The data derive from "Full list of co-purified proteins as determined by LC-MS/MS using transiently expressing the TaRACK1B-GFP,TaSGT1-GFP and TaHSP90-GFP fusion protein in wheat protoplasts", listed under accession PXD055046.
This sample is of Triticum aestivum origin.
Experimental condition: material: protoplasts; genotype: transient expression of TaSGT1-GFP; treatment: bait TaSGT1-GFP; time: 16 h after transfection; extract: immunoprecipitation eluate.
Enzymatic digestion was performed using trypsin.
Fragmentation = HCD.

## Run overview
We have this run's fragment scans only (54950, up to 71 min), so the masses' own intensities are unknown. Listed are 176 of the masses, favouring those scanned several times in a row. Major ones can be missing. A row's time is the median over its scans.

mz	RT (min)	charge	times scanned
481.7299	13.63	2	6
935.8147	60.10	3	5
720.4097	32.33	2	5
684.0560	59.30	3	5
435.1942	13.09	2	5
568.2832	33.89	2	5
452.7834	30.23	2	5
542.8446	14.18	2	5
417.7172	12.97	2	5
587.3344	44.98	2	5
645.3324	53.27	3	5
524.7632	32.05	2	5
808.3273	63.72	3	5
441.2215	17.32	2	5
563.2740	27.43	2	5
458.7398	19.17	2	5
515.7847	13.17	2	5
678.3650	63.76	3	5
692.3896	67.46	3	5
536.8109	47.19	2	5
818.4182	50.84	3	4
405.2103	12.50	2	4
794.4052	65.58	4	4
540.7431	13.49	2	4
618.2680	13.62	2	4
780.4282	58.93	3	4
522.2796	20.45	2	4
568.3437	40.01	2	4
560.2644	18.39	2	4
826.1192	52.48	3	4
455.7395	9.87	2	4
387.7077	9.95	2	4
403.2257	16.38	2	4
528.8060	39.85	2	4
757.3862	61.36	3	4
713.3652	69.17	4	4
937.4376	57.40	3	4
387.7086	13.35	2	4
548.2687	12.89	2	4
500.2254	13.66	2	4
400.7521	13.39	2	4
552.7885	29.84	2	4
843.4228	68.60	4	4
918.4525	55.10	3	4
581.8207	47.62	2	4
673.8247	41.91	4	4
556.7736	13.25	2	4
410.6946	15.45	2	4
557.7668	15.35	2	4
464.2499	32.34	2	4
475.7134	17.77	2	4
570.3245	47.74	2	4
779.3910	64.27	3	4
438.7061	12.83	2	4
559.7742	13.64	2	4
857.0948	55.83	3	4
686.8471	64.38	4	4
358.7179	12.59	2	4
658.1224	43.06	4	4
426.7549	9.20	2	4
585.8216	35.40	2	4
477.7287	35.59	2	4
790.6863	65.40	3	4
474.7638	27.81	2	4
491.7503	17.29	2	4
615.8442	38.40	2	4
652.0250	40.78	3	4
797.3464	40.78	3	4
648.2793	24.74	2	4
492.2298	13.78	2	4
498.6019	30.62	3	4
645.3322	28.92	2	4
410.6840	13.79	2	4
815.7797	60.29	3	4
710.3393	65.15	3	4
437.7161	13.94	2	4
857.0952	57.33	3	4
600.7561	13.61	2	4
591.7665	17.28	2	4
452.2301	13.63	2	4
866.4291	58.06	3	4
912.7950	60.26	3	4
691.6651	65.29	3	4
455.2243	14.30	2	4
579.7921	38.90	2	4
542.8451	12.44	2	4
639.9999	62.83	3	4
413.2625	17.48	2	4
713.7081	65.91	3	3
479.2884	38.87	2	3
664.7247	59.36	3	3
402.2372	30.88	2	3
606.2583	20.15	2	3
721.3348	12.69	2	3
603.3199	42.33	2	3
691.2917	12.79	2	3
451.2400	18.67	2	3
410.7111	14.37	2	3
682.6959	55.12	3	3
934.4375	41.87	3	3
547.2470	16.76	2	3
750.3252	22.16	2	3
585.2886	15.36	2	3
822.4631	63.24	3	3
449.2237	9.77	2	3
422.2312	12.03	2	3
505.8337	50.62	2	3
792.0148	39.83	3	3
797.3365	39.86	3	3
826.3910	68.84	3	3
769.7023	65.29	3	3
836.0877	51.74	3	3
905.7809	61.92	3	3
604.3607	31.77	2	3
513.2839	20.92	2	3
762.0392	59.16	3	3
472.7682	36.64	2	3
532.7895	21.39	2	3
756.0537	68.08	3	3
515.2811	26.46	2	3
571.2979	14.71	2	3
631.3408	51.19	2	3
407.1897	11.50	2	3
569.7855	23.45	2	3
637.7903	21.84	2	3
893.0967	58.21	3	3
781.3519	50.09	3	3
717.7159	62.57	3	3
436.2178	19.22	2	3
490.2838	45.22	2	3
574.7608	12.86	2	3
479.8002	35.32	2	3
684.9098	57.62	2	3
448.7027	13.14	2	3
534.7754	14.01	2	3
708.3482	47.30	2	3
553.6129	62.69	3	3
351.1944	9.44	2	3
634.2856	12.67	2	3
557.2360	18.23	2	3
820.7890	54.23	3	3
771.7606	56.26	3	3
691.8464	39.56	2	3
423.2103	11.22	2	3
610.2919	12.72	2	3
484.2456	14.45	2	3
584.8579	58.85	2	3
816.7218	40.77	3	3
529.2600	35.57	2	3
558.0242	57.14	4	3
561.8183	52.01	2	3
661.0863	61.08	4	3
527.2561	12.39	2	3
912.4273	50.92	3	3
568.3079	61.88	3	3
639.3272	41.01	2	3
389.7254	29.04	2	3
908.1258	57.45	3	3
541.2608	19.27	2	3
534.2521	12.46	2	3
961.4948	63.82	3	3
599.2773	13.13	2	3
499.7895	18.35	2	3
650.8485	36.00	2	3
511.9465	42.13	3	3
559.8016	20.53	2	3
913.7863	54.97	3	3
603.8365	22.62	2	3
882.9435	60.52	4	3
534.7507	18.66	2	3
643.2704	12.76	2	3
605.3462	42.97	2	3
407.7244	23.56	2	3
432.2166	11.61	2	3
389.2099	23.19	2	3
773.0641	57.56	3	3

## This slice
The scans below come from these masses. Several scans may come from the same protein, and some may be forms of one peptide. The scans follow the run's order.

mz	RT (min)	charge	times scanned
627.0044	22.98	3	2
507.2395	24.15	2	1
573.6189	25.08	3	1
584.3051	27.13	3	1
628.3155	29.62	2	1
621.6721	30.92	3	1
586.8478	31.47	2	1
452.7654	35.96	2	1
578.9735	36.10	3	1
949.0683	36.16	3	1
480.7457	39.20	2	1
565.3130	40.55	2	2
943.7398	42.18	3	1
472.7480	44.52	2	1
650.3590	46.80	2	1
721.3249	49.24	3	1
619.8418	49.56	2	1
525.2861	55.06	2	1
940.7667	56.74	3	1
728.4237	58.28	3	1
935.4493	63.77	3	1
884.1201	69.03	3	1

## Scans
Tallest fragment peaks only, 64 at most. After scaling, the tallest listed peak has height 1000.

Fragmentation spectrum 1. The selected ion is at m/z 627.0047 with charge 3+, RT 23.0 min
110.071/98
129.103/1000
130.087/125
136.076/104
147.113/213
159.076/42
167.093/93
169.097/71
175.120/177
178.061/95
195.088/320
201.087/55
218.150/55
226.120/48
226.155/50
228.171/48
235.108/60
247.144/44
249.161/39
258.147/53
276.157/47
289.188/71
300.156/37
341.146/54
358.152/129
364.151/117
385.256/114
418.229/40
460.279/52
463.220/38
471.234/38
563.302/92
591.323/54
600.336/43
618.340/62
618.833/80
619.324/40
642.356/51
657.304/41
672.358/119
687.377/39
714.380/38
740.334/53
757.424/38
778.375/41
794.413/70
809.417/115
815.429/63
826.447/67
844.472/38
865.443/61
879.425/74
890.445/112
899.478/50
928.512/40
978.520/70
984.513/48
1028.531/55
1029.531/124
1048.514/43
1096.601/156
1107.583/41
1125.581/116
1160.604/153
Best match: KYAEVKPALTNM[+15.9949]VEAAK
Reliability: secure
Ions assigned: 129.103 y_1-H2O, 130.087 y_1-NH3, 136.076 Y immonium, 147.113 y_1, 218.150 y_2, 289.188 y_3, 418.229 y_4, 591.323 b_5, 600.336 y_6-CH4SO, 714.380 y_7-CH4SO, 778.375 y_7, 794.413 y_15^2, 815.429 y_8-CH4SO, 879.425 y_8, 928.512 y_9-CH4SO, 1096.601 y_11-CH4SO, 1160.604 y_11

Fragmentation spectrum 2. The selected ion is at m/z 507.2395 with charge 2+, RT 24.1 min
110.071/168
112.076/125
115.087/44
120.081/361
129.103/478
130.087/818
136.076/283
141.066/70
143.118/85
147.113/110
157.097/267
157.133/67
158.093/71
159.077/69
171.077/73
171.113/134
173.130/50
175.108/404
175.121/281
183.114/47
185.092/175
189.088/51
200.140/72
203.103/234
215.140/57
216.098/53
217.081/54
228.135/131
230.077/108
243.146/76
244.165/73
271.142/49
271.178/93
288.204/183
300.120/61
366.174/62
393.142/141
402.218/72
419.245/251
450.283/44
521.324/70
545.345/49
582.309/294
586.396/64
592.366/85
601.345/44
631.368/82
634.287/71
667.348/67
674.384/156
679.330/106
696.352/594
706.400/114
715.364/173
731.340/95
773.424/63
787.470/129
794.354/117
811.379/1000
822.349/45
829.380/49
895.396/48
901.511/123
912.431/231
Best match: TTDNYMLR
Reliability: secure
Ions assigned: 136.076 Y immonium, 158.093 y_1-NH3, 175.108 a_2, 175.121 y_1, 185.092 b_2-H2O, 189.088 internal TD-CO, 203.103 b_2, 217.081 internal TD, 230.077 internal DN, 271.178 y_2-NH3, 288.204 y_2, 300.120 b_3-H2O, 393.142 internal DNY, 402.218 y_3-NH3, 419.245 y_3, 582.309 y_4, 679.330 y_5-NH3, 696.352 y_5, 794.354 y_6-NH3, 811.379 y_6, 895.396 y_7-NH3, 912.431 y_7
Probable second peptide in the scan: KGITAEDVNAAFRK, charge 3, m/z 507.28; its peaks: 147.113 y_1, 450.283 y_3, 521.324 y_4, 706.400 y_6, 715.364 b_7

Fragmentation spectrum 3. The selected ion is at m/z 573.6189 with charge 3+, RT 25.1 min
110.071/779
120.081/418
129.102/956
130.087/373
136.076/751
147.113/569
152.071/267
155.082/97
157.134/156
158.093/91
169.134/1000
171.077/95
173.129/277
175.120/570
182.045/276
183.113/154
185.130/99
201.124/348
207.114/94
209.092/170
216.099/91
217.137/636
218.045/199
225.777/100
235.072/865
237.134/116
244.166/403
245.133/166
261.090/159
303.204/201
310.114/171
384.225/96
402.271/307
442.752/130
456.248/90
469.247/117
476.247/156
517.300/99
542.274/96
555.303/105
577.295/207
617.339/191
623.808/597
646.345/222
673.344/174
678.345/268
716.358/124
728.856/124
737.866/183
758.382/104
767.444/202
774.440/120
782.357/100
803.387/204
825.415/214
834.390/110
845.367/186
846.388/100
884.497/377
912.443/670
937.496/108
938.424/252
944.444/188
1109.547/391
Best match: LMEVHGDYKEDVGVK
Reliability: secure
Ions assigned: 110.071 H immonium, 129.102 y_1-H2O, 130.087 y_1-NH3, 136.076 Y immonium, 147.113 y_1, 217.137 a_2, 245.133 b_2, 303.204 y_3, 310.114 internal HGD, 402.271 y_4, 469.247 y_8^2, 517.300 y_5, 623.808 y_11^2, 646.345 y_6, 673.344 y_12^2, 728.856 y_13-H2O^2, 737.866 y_13^2, 774.440 y_7, 782.357 b_7, 803.387 y_14^2, 937.496 y_8, 1109.547 y_10

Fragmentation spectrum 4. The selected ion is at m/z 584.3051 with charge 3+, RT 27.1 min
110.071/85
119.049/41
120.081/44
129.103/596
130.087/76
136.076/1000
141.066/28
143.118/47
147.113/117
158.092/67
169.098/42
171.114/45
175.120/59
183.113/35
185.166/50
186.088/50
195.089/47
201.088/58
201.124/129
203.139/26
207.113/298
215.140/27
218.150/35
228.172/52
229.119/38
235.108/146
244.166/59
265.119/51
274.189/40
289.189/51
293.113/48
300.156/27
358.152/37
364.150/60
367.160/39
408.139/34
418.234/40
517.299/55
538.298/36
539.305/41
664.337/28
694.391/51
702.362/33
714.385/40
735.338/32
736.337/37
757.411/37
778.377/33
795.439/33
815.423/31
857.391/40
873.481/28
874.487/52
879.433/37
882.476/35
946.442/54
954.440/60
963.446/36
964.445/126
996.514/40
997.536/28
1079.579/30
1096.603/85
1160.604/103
Compared with scan 1, the neutral mass is about 128.10 Da lighter. Shared peaks include that scan's y_1, y_2, y_3, y_4, y_7, y_8 and y_11.
Best match: YAEVKPALTNM[+15.9949]VEAAK
Reliability: secure
Ions assigned: 129.103 y_1-H2O, 130.087 y_1-NH3, 136.076 Y immonium, 147.113 y_1, 169.098 internal PA, 201.088 internal AE, 201.124 y_2-NH3, 207.113 a_2, 215.140 internal LT, 218.150 y_2, 228.172 internal VK, 229.119 internal EV, 235.108 b_2, 289.189 y_3, 300.156 internal AEV, 364.150 b_3, 418.234 y_4, 517.299 y_5, 664.337 y_6, 694.391 y_13^2, 714.385 y_7-CH4SO, 778.377 y_7, 815.423 y_8-CH4SO, 879.433 y_8, 1096.603 y_11-CH4SO, 1160.604 y_11

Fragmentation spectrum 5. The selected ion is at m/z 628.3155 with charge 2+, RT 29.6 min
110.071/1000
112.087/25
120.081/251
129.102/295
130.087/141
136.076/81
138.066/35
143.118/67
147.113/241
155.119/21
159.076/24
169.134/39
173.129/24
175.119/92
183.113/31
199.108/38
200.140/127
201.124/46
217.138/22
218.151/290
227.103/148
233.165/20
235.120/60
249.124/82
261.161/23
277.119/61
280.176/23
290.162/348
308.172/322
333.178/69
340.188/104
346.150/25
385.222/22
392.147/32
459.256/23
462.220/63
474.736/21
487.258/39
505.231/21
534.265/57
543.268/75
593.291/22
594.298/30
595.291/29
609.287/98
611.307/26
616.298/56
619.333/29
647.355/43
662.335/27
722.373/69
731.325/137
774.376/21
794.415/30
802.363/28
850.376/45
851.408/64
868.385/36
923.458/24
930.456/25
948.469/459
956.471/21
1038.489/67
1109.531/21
Best match: GLHPEIFEDAK
Reliability: secure
Ions assigned: 110.071 H immonium, 120.081 F immonium, 129.102 y_1-H2O, 130.087 y_1-NH3, 143.118 a_2, 147.113 y_1, 199.108 internal PE-CO, 200.140 y_2-H2O, 201.124 y_2-NH3, 218.151 y_2, 227.103 internal PE, 233.165 internal IF-CO, 235.120 internal HP, 249.124 internal FE-CO, 261.161 internal IF, 277.119 internal FE, 280.176 a_3, 290.162 b_3-H2O, 308.172 b_3, 333.178 y_3, 340.188 internal PEI, 392.147 internal FED, 462.220 y_4, 474.736 y_8^2, 487.258 internal PEIF, 505.231 internal IFED, 534.265 b_5, 543.268 y_9^2, 609.287 y_5, 616.298 internal PEIFE, 647.355 b_6, 722.373 y_6, 731.325 internal PEIFED, 794.415 b_7, 851.408 y_7, 923.458 b_8, 930.456 y_8-H2O, 948.469 y_8, 1038.489 b_9, 1109.531 b_10

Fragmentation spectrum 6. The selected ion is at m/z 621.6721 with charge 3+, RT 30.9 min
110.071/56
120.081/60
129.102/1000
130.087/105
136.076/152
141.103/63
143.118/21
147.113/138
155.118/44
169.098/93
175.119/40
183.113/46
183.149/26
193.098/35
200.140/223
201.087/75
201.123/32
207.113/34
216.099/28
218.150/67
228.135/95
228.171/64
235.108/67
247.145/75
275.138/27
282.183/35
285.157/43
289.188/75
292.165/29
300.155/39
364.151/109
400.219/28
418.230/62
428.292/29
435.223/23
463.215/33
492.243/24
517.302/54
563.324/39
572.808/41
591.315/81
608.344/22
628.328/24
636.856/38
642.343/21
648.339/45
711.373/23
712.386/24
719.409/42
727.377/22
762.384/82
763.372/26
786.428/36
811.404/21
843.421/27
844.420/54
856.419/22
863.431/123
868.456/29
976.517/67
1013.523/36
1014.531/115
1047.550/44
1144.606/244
Relative to scan 1, this peptide measures about 16.00 Da lighter. Shared peaks include that scan's b_5, y_1, y_2, y_3 and y_4. Moved by the same mass, divided by the ion's charge: scan 1's y_7 to 762.384, y_8 to 863.431, y_11 to 1144.606, y_15^2 to 786.428.
Best match: KYAEVKPALTNMVEAAK
Reliability: secure
Ions assigned: 129.102 y_1-H2O, 130.087 y_1-NH3, 136.076 Y immonium, 147.113 y_1, 200.140 y_2-H2O, 201.123 y_2-NH3, 218.150 y_2, 275.138 b_2-NH3, 282.183 internal PAL, 289.188 y_3, 292.165 b_2, 300.155 internal AEV, 364.151 internal YAE, 400.219 y_4-H2O, 418.230 y_4, 492.243 b_4, 517.302 y_5, 563.324 a_5, 572.808 y_11^2, 591.315 b_5, 608.344 b_11^2, 636.856 y_12^2, 648.339 y_6, 719.409 b_6, 762.384 y_7, 786.428 y_15^2, 863.431 y_8, 976.517 y_9, 1047.550 y_10, 1144.606 y_11

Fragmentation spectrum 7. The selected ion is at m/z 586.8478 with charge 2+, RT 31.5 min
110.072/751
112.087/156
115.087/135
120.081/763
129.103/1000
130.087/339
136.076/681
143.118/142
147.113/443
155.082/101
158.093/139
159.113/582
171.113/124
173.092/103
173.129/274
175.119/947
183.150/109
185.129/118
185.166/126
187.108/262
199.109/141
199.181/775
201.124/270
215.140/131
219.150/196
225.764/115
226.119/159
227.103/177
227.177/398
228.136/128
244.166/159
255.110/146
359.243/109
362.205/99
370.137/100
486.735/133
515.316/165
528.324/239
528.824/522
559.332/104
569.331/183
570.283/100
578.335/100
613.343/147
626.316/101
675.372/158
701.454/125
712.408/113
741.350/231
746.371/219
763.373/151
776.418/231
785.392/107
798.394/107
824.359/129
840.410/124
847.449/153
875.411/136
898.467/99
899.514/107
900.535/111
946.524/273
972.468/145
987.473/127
Best match: LIVATGVAETAK
Reliability: probable
Ions assigned: 129.103 y_1-H2O, 130.087 y_1-NH3, 147.113 y_1, 199.181 a_2, 201.124 y_2-NH3, 227.177 b_2, 228.136 internal GVA, 578.335 parent-NH3^2, 675.372 y_7, 776.418 y_8, 847.449 y_9, 946.524 y_10

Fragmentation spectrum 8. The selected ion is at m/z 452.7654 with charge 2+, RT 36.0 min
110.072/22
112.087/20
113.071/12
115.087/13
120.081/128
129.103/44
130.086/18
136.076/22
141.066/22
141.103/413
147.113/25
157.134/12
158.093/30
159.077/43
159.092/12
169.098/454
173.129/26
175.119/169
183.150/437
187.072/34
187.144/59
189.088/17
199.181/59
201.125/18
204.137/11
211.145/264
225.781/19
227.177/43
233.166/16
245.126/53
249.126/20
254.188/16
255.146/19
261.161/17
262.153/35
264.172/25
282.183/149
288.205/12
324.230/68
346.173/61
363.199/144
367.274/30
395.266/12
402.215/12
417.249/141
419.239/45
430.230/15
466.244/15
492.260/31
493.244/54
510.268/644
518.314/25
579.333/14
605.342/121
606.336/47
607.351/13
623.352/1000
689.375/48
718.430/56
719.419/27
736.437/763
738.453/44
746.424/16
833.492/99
Best match: APLLFTSR
Reliability: secure
Ions assigned: 112.087 R-NH3 immonium, 120.081 F immonium, 141.103 a_2, 158.093 y_1-NH3, 169.098 b_2, 175.119 y_1, 183.150 internal PL-CO, 189.088 internal TS, 199.181 internal LL-CO, 211.145 internal PL, 227.177 internal LL, 233.166 internal LF-CO, 245.126 y_2-NH3, 249.126 internal FT, 254.188 a_3, 261.161 internal LF, 262.153 y_2, 264.172 b_3-H2O, 282.183 b_3, 324.230 internal PLL, 346.173 y_3-NH3, 363.199 y_3, 367.274 a_4, 395.266 b_4, 417.249 y_7^2, 492.260 y_4-H2O, 493.244 y_4-NH3, 510.268 y_4, 605.342 y_5-H2O, 623.352 y_5, 718.430 y_6-H2O, 736.437 y_6, 833.492 y_7

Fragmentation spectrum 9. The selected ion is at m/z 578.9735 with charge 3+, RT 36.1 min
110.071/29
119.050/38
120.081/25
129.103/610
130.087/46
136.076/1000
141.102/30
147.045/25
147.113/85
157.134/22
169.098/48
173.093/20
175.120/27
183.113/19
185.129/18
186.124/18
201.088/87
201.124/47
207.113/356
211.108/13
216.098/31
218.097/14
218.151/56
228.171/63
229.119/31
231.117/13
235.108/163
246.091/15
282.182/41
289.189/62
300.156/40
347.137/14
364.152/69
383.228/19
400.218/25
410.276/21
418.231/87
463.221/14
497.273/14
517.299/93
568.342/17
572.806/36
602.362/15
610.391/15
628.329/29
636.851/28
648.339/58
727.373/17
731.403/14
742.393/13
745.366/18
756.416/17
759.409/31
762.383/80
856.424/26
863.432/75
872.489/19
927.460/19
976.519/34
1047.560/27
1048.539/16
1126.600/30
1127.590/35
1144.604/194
Compared with scan 4, the neutral mass is about 15.99 Da lighter. The peaks in common include that scan's b_2, b_3, y_1, y_2, y_3, y_4 and y_5. Moved by the same mass: that scan's y_6 to 648.339, y_7 to 762.383, y_8 to 863.432, y_11 to 1144.604.
Best match: YAEVKPALTNMVEAAK
Reliability: secure
Ions assigned: 129.103 y_1-H2O, 130.087 y_1-NH3, 136.076 Y immonium, 141.102 internal PA-CO, 147.113 y_1, 157.134 internal AL-CO, 169.098 internal PA, 173.093 internal AE-CO, 185.129 internal AL, 201.088 internal AE, 201.124 y_2-NH3, 207.113 a_2, 211.108 internal EV-H2O, 216.098 internal TN, 218.097 internal NM-CO, 218.151 y_2, 228.171 internal VK, 229.119 internal EV, 231.117 internal MV, 235.108 b_2, 246.091 internal NM, 282.182 internal PAL, 289.189 y_3, 300.156 internal AEV, 347.137 internal TNM, 364.152 b_3, 383.228 internal PALT, 400.218 y_4-H2O, 410.276 internal KPAL, 418.231 y_4, 463.221 b_4, 497.273 internal PALTN, 517.299 y_5, 572.806 y_11^2, 636.851 y_12^2, 648.339 y_6, 742.393 y_14-NH3^2, 745.366 y_7-NH3, 759.409 b_7, 762.383 y_7, 863.432 y_8, 872.489 b_8, 976.519 y_9, 1047.560 y_10, 1126.600 y_11-H2O, 1127.590 y_11-NH3, 1144.604 y_11

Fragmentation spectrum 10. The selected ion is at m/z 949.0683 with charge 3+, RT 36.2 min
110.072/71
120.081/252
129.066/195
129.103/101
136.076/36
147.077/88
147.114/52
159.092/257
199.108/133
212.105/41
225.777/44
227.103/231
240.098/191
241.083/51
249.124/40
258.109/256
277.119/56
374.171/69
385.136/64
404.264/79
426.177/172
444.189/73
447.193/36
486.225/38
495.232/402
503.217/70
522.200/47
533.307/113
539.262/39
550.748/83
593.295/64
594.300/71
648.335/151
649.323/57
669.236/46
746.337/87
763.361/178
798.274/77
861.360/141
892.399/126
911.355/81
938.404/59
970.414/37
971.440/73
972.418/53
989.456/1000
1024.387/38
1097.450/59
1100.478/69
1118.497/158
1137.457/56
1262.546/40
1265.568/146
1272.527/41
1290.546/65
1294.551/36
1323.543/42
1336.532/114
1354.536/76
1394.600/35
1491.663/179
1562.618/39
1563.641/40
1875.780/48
Best match: EQWLEM[+15.9949]HPDGDPEFEPEDDETRK
Reliability: secure
Ions assigned: 110.072 H immonium, 120.081 F immonium, 129.103 y_1-H2O, 147.114 y_1, 159.092 W immonium, 199.108 internal PE-CO, 227.103 internal PE, 240.098 b_2-H2O, 241.083 b_2-NH3, 249.124 internal EF-CO, 258.109 b_2, 277.119 internal EF, 374.171 internal PEF, 385.136 internal PDGD, 404.264 y_3, 426.177 b_3-H2O, 444.189 b_3, 486.225 y_8-H2O^2, 495.232 y_8^2, 503.217 internal PEFE, 533.307 y_4, 539.262 b_4-H2O, 550.748 y_9-H2O^2, 648.335 y_5, 746.337 y_12^2, 763.361 y_6, 892.399 y_7, 938.404 y_16^2, 970.414 b_7, 971.440 y_8-H2O, 972.418 y_8-NH3, 989.456 y_8, 1100.478 y_9-H2O, 1118.497 y_9, 1262.546 y_21-CH4SO^2, 1265.568 y_10, 1290.546 b_11-CH4SO, 1294.551 y_21^2, 1336.532 b_11-H2O, 1354.536 b_11, 1394.600 y_11, 1491.663 y_12, 1562.618 b_13-H2O, 1875.780 y_16

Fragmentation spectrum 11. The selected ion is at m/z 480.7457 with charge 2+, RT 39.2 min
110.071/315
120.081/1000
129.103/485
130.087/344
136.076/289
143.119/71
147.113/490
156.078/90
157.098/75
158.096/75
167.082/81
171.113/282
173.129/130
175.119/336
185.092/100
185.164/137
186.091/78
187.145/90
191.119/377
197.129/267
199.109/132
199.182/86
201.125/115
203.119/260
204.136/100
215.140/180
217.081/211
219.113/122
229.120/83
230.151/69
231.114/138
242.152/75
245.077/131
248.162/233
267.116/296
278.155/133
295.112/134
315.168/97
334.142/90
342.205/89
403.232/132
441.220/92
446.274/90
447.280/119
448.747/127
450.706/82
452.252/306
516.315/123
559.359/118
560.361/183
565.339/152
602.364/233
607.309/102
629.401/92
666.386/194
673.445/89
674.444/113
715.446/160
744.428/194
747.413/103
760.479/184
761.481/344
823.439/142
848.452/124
Best match: M[+15.9949]FTIGFTK
Reliability: secure
Ions assigned: 120.081 F immonium, 129.103 y_1-H2O, 130.087 y_1-NH3, 147.113 y_1, 230.151 y_2-H2O, 231.114 b_2-CH4SO, 248.162 y_2, 267.116 a_2, 295.112 b_2, 448.747 parent-CH4SO^2, 452.252 y_4, 565.339 y_5, 666.386 y_6

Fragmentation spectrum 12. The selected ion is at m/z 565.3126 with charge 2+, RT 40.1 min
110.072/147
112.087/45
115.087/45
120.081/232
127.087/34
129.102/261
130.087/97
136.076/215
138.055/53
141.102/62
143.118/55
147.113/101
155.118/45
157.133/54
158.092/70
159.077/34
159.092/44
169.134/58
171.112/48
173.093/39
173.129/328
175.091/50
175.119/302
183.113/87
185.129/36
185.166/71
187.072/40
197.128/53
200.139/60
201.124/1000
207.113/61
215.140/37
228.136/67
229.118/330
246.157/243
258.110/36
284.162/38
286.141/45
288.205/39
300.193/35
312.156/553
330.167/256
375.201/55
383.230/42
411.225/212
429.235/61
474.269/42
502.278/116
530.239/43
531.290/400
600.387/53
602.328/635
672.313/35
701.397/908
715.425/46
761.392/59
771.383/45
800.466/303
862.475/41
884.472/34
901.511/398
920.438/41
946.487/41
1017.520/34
Best match: DITVVAGVEAR
Reliability: secure
Ions assigned: 112.087 R-NH3 immonium, 143.118 internal VA-CO, 158.092 y_1-NH3, 171.112 internal VA, 175.119 y_1, 197.128 internal IT-H2O, 201.124 a_2, 215.140 internal IT, 228.136 internal VAG, 229.118 b_2, 246.157 y_2, 286.141 internal GVE, 300.193 internal TVV, 312.156 b_3-H2O, 330.167 b_3, 375.201 y_3, 411.225 b_4-H2O, 429.235 b_4, 474.269 y_4, 531.290 y_5, 602.328 y_6, 701.397 y_7, 800.466 y_8, 884.472 b_9, 901.511 y_9

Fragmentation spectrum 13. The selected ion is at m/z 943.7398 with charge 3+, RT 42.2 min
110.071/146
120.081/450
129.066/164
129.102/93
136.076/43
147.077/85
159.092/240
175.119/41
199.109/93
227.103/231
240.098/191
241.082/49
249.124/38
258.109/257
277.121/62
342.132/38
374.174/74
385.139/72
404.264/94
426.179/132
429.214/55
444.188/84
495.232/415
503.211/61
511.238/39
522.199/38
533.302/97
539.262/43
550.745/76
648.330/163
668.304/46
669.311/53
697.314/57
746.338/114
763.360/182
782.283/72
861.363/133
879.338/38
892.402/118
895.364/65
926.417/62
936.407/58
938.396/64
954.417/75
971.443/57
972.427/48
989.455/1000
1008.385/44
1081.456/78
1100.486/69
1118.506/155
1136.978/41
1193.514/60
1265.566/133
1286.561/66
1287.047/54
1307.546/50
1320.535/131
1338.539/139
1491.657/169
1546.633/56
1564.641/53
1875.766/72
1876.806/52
Compared with scan 10, the neutral mass is about 15.99 Da lighter. Recurring here: that scan's y_8, y_8^2, y_9, y_10, y_12, y_12^2, y_16 and y_16^2. Moved by the same mass, divided by the ion's charge: scan 10's b_7 to 954.417, b_11 to 1338.539, y_21^2 to 1286.561.
Best match: EQWLEMHPDGDPEFEPEDDETRK
Reliability: secure
Ions assigned: 110.071 H immonium, 120.081 F immonium, 129.102 y_1-H2O, 159.092 W immonium, 199.109 internal PE-CO, 227.103 internal PE, 240.098 b_2-H2O, 241.082 b_2-NH3, 249.124 internal EF-CO, 258.109 b_2, 277.121 internal EF, 342.132 internal DPE, 374.174 internal LEM, 385.139 internal PDGD, 404.264 y_3, 426.179 b_3-H2O, 429.214 internal WLE, 444.188 b_3, 495.232 y_8^2, 503.211 internal PEFE, 511.238 internal LEMH, 533.302 y_4, 539.262 b_4-H2O, 550.745 y_9-H2O^2, 648.330 y_5, 668.304 b_5-H2O, 746.338 y_12^2, 763.360 y_6, 892.402 y_7, 926.417 a_7, 936.407 b_7-H2O, 938.396 y_16^2, 954.417 b_7, 971.443 y_8-H2O, 972.427 y_8-NH3, 989.455 y_8, 1100.486 y_9-H2O, 1118.506 y_9, 1136.978 y_19^2, 1193.514 y_20^2, 1265.566 y_10, 1286.561 y_21^2, 1320.535 b_11-H2O, 1338.539 b_11, 1491.657 y_12, 1546.633 b_13-H2O, 1564.641 b_13, 1875.766 y_16

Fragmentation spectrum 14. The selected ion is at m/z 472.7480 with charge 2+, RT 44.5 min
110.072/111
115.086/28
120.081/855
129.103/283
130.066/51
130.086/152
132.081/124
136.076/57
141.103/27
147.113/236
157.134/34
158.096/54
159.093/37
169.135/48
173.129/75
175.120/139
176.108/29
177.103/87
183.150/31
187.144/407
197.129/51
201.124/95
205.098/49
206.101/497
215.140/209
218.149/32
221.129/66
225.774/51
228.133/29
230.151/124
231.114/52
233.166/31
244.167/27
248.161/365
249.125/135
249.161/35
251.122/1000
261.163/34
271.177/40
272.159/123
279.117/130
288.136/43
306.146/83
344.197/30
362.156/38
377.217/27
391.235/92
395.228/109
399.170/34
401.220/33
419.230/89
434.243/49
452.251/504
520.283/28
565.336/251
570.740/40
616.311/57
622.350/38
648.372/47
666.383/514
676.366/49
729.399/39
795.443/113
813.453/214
Relative to scan 11, this peptide measures about 16.00 Da lighter. Recurring here: scan 11's y_1, y_2, y_4, y_5 and y_6. Moved by the same mass: that scan's b_2 to 279.117.
Best match: MFTIGFTK
Reliability: secure
Ions assigned: 120.081 F immonium, 129.103 y_1-H2O, 130.086 y_1-NH3, 147.113 y_1, 177.103 internal GF-CO, 187.144 internal TI-CO, 197.129 internal TI-H2O, 205.098 internal GF, 215.140 internal TI, 221.129 internal FT-CO, 230.151 y_2-H2O, 231.114 internal FT-H2O, 248.161 y_2, 249.125 internal FT, 251.122 a_2, 272.159 internal TIG, 279.117 b_2, 288.136 internal GFT-H2O, 306.146 internal GFT, 362.156 b_3-H2O, 377.217 y_3-H2O, 395.228 y_3, 419.230 internal FTIG, 434.243 y_4-H2O, 452.251 y_4, 565.336 y_5, 648.372 y_6-H2O, 666.383 y_6, 795.443 y_7-H2O, 813.453 y_7

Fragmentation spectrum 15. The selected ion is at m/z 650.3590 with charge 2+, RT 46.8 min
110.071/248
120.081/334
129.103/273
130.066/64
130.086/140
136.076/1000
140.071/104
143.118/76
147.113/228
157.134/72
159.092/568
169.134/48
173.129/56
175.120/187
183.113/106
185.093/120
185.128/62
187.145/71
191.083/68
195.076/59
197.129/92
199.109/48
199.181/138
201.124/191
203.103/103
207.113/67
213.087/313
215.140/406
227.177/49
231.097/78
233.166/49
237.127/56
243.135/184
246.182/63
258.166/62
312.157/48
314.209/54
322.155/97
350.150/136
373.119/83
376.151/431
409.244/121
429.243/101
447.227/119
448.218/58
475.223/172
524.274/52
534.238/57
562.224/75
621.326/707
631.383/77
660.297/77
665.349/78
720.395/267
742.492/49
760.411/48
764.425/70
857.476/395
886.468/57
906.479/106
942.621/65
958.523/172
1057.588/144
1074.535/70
Best match: EIVTPEEIITR
Reliability: secure
Ions assigned: 175.120 y_1, 215.140 a_2, 243.135 b_2, 314.209 a_3, 429.243 y_7^2, 631.383 y_5, 760.411 y_6, 857.476 y_7, 958.523 y_8, 1057.588 y_9
Probable second peptide in the scan: ETYWVPDYVK, charge 2, m/z 650.32; its peaks: 147.113 y_1, 231.097 b_2, 246.182 y_2, 409.244 y_3, 524.274 y_4, 621.326 y_5, 720.395 y_6, 906.479 y_7

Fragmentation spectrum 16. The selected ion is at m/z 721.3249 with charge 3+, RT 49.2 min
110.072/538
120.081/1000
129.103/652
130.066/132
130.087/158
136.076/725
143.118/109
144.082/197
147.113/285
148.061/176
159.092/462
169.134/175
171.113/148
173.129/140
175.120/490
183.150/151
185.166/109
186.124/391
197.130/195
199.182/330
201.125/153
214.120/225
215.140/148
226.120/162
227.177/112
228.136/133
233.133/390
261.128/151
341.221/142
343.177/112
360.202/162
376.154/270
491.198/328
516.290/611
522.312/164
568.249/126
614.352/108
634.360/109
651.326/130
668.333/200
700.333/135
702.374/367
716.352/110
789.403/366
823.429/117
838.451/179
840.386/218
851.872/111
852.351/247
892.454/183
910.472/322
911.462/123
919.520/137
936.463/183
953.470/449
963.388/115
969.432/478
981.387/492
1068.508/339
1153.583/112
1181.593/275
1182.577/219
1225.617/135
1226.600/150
Best match: LDRPADGDEVIPGAEEVAAAE and a potassium ion in place of a proton (+37.956 Da), position not fixed by the fragments
Reliability: uncertain
Ions assigned: 148.061 y_1, 201.125 a_2, 668.333 b_6, 840.386 b_8, 851.872 b_16^2, 963.388 y_10-H2O, 969.432 b_9, 981.387 y_10, 1068.508 b_10, 1153.583 a_11, 1181.593 b_11

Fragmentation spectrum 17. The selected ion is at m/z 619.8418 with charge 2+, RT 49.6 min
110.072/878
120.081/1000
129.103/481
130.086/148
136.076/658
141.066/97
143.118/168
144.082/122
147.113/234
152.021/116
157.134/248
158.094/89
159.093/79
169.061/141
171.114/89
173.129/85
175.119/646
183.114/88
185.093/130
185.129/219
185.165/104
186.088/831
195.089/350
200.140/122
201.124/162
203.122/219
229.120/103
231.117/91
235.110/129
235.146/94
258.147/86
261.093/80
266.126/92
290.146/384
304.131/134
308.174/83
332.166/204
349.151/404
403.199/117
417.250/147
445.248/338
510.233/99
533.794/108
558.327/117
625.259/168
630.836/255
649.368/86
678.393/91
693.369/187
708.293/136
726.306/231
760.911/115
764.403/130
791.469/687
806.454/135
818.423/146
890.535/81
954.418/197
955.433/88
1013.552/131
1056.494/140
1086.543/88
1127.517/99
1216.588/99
Best match: ANYVPSFLISK
Reliability: probable
Ions assigned: 120.081 F immonium, 129.103 y_1-H2O, 130.086 y_1-NH3, 136.076 Y immonium, 147.113 y_1, 158.094 a_2, 169.061 b_2-NH3, 186.088 b_2, 349.151 b_3, 445.248 internal PSFL, 558.327 internal PSFLI, 791.469 y_7, 890.535 y_8

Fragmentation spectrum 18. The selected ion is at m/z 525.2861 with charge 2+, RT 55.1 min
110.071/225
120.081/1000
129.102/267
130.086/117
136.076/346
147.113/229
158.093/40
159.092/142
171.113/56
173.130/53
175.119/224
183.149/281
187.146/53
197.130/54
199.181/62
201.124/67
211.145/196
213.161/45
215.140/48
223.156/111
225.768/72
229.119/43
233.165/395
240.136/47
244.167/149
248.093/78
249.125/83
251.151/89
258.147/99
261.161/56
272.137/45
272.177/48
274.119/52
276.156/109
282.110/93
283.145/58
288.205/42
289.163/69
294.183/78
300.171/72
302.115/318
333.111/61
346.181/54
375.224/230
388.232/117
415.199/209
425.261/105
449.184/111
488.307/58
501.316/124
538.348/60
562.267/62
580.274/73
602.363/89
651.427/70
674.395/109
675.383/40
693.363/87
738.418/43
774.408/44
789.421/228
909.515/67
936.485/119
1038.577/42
Best match: LFDWIVEK
Reliability: secure
Ions assigned: 120.081 F immonium, 129.102 y_1-H2O, 130.086 y_1-NH3, 147.113 y_1, 159.092 W immonium, 233.165 a_2, 258.147 y_2-H2O, 261.161 b_2, 276.156 y_2, 375.224 y_3, 415.199 internal DWI, 449.184 internal FDW, 488.307 y_4, 562.267 b_4, 674.395 y_5, 789.421 y_6, 936.485 y_7

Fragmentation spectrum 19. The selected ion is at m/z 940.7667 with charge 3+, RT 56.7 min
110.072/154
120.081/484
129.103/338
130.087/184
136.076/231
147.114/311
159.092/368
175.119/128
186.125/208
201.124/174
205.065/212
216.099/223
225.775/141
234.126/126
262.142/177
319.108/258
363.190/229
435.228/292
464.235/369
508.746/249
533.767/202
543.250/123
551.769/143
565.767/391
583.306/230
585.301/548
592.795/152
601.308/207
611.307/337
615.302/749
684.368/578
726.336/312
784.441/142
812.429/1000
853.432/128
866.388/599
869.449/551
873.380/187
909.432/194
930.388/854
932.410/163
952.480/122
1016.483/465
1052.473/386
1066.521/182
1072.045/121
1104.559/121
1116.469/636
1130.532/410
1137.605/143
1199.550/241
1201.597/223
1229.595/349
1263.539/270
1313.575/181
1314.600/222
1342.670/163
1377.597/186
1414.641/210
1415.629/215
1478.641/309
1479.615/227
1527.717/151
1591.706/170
Best match: LRAEDVQGM[+15.9949]NVLTNFWGM[+15.9949]DFTTDK
Reliability: secure
Ions assigned: 120.081 F immonium, 129.103 y_1-H2O, 130.087 y_1-NH3, 147.114 y_1, 159.092 W immonium, 205.065 internal GM[+15.9949], 216.099 internal TN, 262.142 y_2, 319.108 internal GM[+15.9949]N, 363.190 y_3, 435.228 b_8^2, 464.235 y_4, 508.746 b_9^2, 565.767 b_10^2, 585.301 b_5, 611.307 y_5, 615.302 b_11^2, 684.368 b_6, 726.336 y_6, 812.429 b_7, 866.388 y_8-CH4SO, 869.449 b_8, 873.380 y_7, 930.388 y_8, 1016.483 b_9, 1052.473 y_9-CH4SO, 1116.469 y_9, 1130.532 b_10, 1201.597 a_11, 1229.595 b_11, 1263.539 y_10, 1313.575 y_11-CH4SO, 1342.670 b_12, 1377.597 y_11, 1478.641 y_12, 1527.717 y_13-CH4SO, 1591.706 y_13

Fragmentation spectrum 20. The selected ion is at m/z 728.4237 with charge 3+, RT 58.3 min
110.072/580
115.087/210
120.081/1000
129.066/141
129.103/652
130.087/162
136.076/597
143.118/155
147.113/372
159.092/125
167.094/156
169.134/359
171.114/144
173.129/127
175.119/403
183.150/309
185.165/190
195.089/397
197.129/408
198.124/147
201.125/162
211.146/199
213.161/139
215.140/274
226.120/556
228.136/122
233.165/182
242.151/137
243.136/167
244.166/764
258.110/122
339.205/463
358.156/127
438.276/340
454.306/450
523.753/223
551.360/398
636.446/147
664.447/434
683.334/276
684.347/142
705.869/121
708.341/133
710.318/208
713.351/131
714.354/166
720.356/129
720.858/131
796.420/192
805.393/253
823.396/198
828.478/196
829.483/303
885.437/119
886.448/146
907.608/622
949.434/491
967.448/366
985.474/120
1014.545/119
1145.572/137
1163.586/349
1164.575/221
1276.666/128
Best match: ELENHSIGSPVLPQIVLLPK
Reliability: probable
Ions assigned: 110.072 H immonium, 129.103 y_1-H2O, 130.087 y_1-NH3, 147.113 y_1, 215.140 a_2, 243.136 b_2, 244.166 y_2, 339.205 internal LPQ, 438.276 internal VLPQ, 454.306 y_8^2, 523.753 b_10-H2O^2, 551.360 internal PQIVL, 664.447 internal PQIVLL, 710.318 b_6, 805.393 b_7-H2O, 823.396 b_7, 907.608 y_8, 949.434 b_9-H2O, 967.448 b_9, 1145.572 b_11-H2O, 1163.586 b_11, 1276.666 b_12

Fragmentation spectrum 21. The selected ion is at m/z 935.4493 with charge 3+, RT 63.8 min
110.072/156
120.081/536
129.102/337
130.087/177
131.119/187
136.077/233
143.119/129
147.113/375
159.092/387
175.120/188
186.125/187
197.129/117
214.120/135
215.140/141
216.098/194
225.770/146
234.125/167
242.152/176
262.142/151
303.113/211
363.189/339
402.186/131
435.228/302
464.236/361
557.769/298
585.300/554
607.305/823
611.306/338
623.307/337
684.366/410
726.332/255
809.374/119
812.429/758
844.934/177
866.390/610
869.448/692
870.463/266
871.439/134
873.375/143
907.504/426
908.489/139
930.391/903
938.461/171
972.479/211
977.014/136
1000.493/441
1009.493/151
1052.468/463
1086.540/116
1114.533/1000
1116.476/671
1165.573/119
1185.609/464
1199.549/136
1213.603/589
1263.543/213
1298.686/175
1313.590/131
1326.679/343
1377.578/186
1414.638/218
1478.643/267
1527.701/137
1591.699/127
Compared with scan 19, this peptide measures about 15.95 Da lighter. The peaks in common include scan 19's y_6, y_7, y_8, y_9, y_10, y_11, y_12 and y_13.
Best match: LRAEDVQGMNVLTNFWGM[+15.9949]DFTTDK
Reliability: probable
Ions assigned: 120.081 F immonium, 129.102 y_1-H2O, 130.087 y_1-NH3, 147.113 y_1, 159.092 W immonium, 186.125 internal NV-CO, 197.129 internal LT-H2O, 214.120 internal NV, 215.140 internal LT, 216.098 internal TN, 262.142 y_2, 303.113 internal GMN, 363.189 y_3, 435.228 b_8^2, 464.236 y_4, 557.769 b_10^2, 585.300 b_5, 607.305 b_11^2, 611.306 y_5, 684.366 b_6, 726.332 y_6, 809.374 y_7-CH4SO, 812.429 b_7, 844.934 b_15^2, 866.390 y_8-CH4SO, 869.448 b_8, 873.375 y_7, 930.391 y_8, 1000.493 b_9, 1052.468 y_18-NH3^2, 1086.540 a_10, 1114.533 b_10, 1116.476 y_9, 1185.609 a_11, 1213.603 b_11, 1263.543 y_10, 1298.686 a_12, 1313.590 y_11-CH4SO, 1326.679 b_12, 1377.578 y_11, 1414.638 y_12-CH4SO, 1478.643 y_12, 1591.699 y_13

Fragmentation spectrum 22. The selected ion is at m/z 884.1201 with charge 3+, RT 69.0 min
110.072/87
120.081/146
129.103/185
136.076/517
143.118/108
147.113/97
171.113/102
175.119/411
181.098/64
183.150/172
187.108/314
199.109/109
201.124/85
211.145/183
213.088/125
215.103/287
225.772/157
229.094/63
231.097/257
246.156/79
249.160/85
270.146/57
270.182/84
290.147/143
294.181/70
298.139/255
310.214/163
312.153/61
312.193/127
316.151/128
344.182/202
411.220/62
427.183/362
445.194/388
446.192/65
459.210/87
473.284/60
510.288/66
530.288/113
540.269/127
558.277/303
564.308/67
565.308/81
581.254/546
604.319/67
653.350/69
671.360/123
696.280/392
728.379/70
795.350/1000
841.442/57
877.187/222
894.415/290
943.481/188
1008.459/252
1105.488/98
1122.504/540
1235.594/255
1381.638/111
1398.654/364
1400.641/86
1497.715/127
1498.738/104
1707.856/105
Best match: unidentified

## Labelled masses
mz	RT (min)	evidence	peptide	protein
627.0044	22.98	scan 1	KYAEVKPALTNM[+15.9949]VEAAK	5-methyltetrahydropteroyltriglutamate--homocysteine S-methyltransferase (A0A9R1H0S2)
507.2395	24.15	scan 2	TTDNYMLR	Small ribosomal subunit protein eS1 (A0A9R1GPJ3)
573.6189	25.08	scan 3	LMEVHGDYKEDVGVK	Small ribosomal subunit protein eS1 (A0A9R1GPJ3)
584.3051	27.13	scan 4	YAEVKPALTNM[+15.9949]VEAAK	5-methyltetrahydropteroyltriglutamate--homocysteine S-methyltransferase (A0A9R1H0S2)
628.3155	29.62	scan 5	GLHPEIFEDAK	50S ribosomal protein L31 (W5CQ20)
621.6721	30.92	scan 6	KYAEVKPALTNMVEAAK	5-methyltetrahydropteroyltriglutamate--homocysteine S-methyltransferase (A0A9R1H0S2)
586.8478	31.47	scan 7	LIVATGVAETAK	L-2-hydroxyglutarate dehydrogenase, mitochondrial (A0A9R1FMK9)
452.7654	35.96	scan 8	APLLFTSR	Small ribosomal subunit protein eS1 (A0A9R1GPJ3)
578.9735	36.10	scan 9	YAEVKPALTNMVEAAK	5-methyltetrahydropteroyltriglutamate--homocysteine S-methyltransferase (A0A9R1H0S2)
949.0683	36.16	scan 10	EQWLEM[+15.9949]HPDGDPEFEPEDDETRK	50S ribosomal protein L31 (W5CQ20)
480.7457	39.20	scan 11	M[+15.9949]FTIGFTK	a variant or close relative of Small ribosomal subunit protein eS1 (A0A9R1GPJ3)
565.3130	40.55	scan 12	DITVVAGVEAR	APT1
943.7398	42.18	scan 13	EQWLEMHPDGDPEFEPEDDETRK	50S ribosomal protein L31 (W5CQ20)
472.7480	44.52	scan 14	MFTIGFTK	a variant or close relative of Small ribosomal subunit protein eS1 (A0A9R1GPJ3)
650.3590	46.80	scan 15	EIVTPEEIITR	Uncharacterized protein (A0A9R1JU36)
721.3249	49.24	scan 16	LDRPADGDEVIPGAEEVAAAE with a potassium ion in place of a proton (+37.956 Da); the site is not settled (only a guess)	Small ribosomal subunit protein eS1 (A0A9R1GPJ3), if the peptide is right
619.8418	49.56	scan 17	ANYVPSFLISK	Uncharacterized protein (A0A9R1JU36)
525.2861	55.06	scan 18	LFDWIVEK	Uncharacterized protein (A0A9R1JU36)
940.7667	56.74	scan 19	LRAEDVQGM[+15.9949]NVLTNFWGM[+15.9949]DFTTDK	Small ribosomal subunit protein eS1 (A0A9R1GPJ3)
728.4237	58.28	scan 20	ELENHSIGSPVLPQIVLLPK	L-2-hydroxyglutarate dehydrogenase, mitochondrial (A0A9R1FMK9)
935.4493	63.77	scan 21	LRAEDVQGMNVLTNFWGM[+15.9949]DFTTDK	Small ribosomal subunit protein eS1 (A0A9R1GPJ3)
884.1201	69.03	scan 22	no label	-

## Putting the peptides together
- Scans 1, 4, 6 and 9: 2 peptides of 5-methyltetrahydropteroyltriglutamate--homocysteine S-methyltransferase (CFC21_063991, A0A9R1H0S2). These scans cover residues 781-797 of its 807 residues.
- Scans 2, 3, 8, 11, 14, 19 and 21: 5 peptides of Small ribosomal subunit protein eS1 (CFC21_058573, A0A9R1GPJ3) or of its close relatives. Scan 16 may belong here too.
- Scans 5, 10 and 13: 2 peptides of 50S ribosomal protein L31 (LOC123070188, W5CQ20). These scans cover residues 43-53 and 114-136 of its 136 residues.
- Scans 7 and 20: 2 peptides of L-2-hydroxyglutarate dehydrogenase, mitochondrial (CFC21_042599, A0A9R1FMK9). These scans cover residues 114-125 and 215-234 of its 424 residues.
- Scans 15, 17 and 18: 3 peptides of Uncharacterized protein (CFC21_041353, A0A9R1JU36). These scans cover residues 376-386, 408-415 and 1337-1347 of its 1529 residues.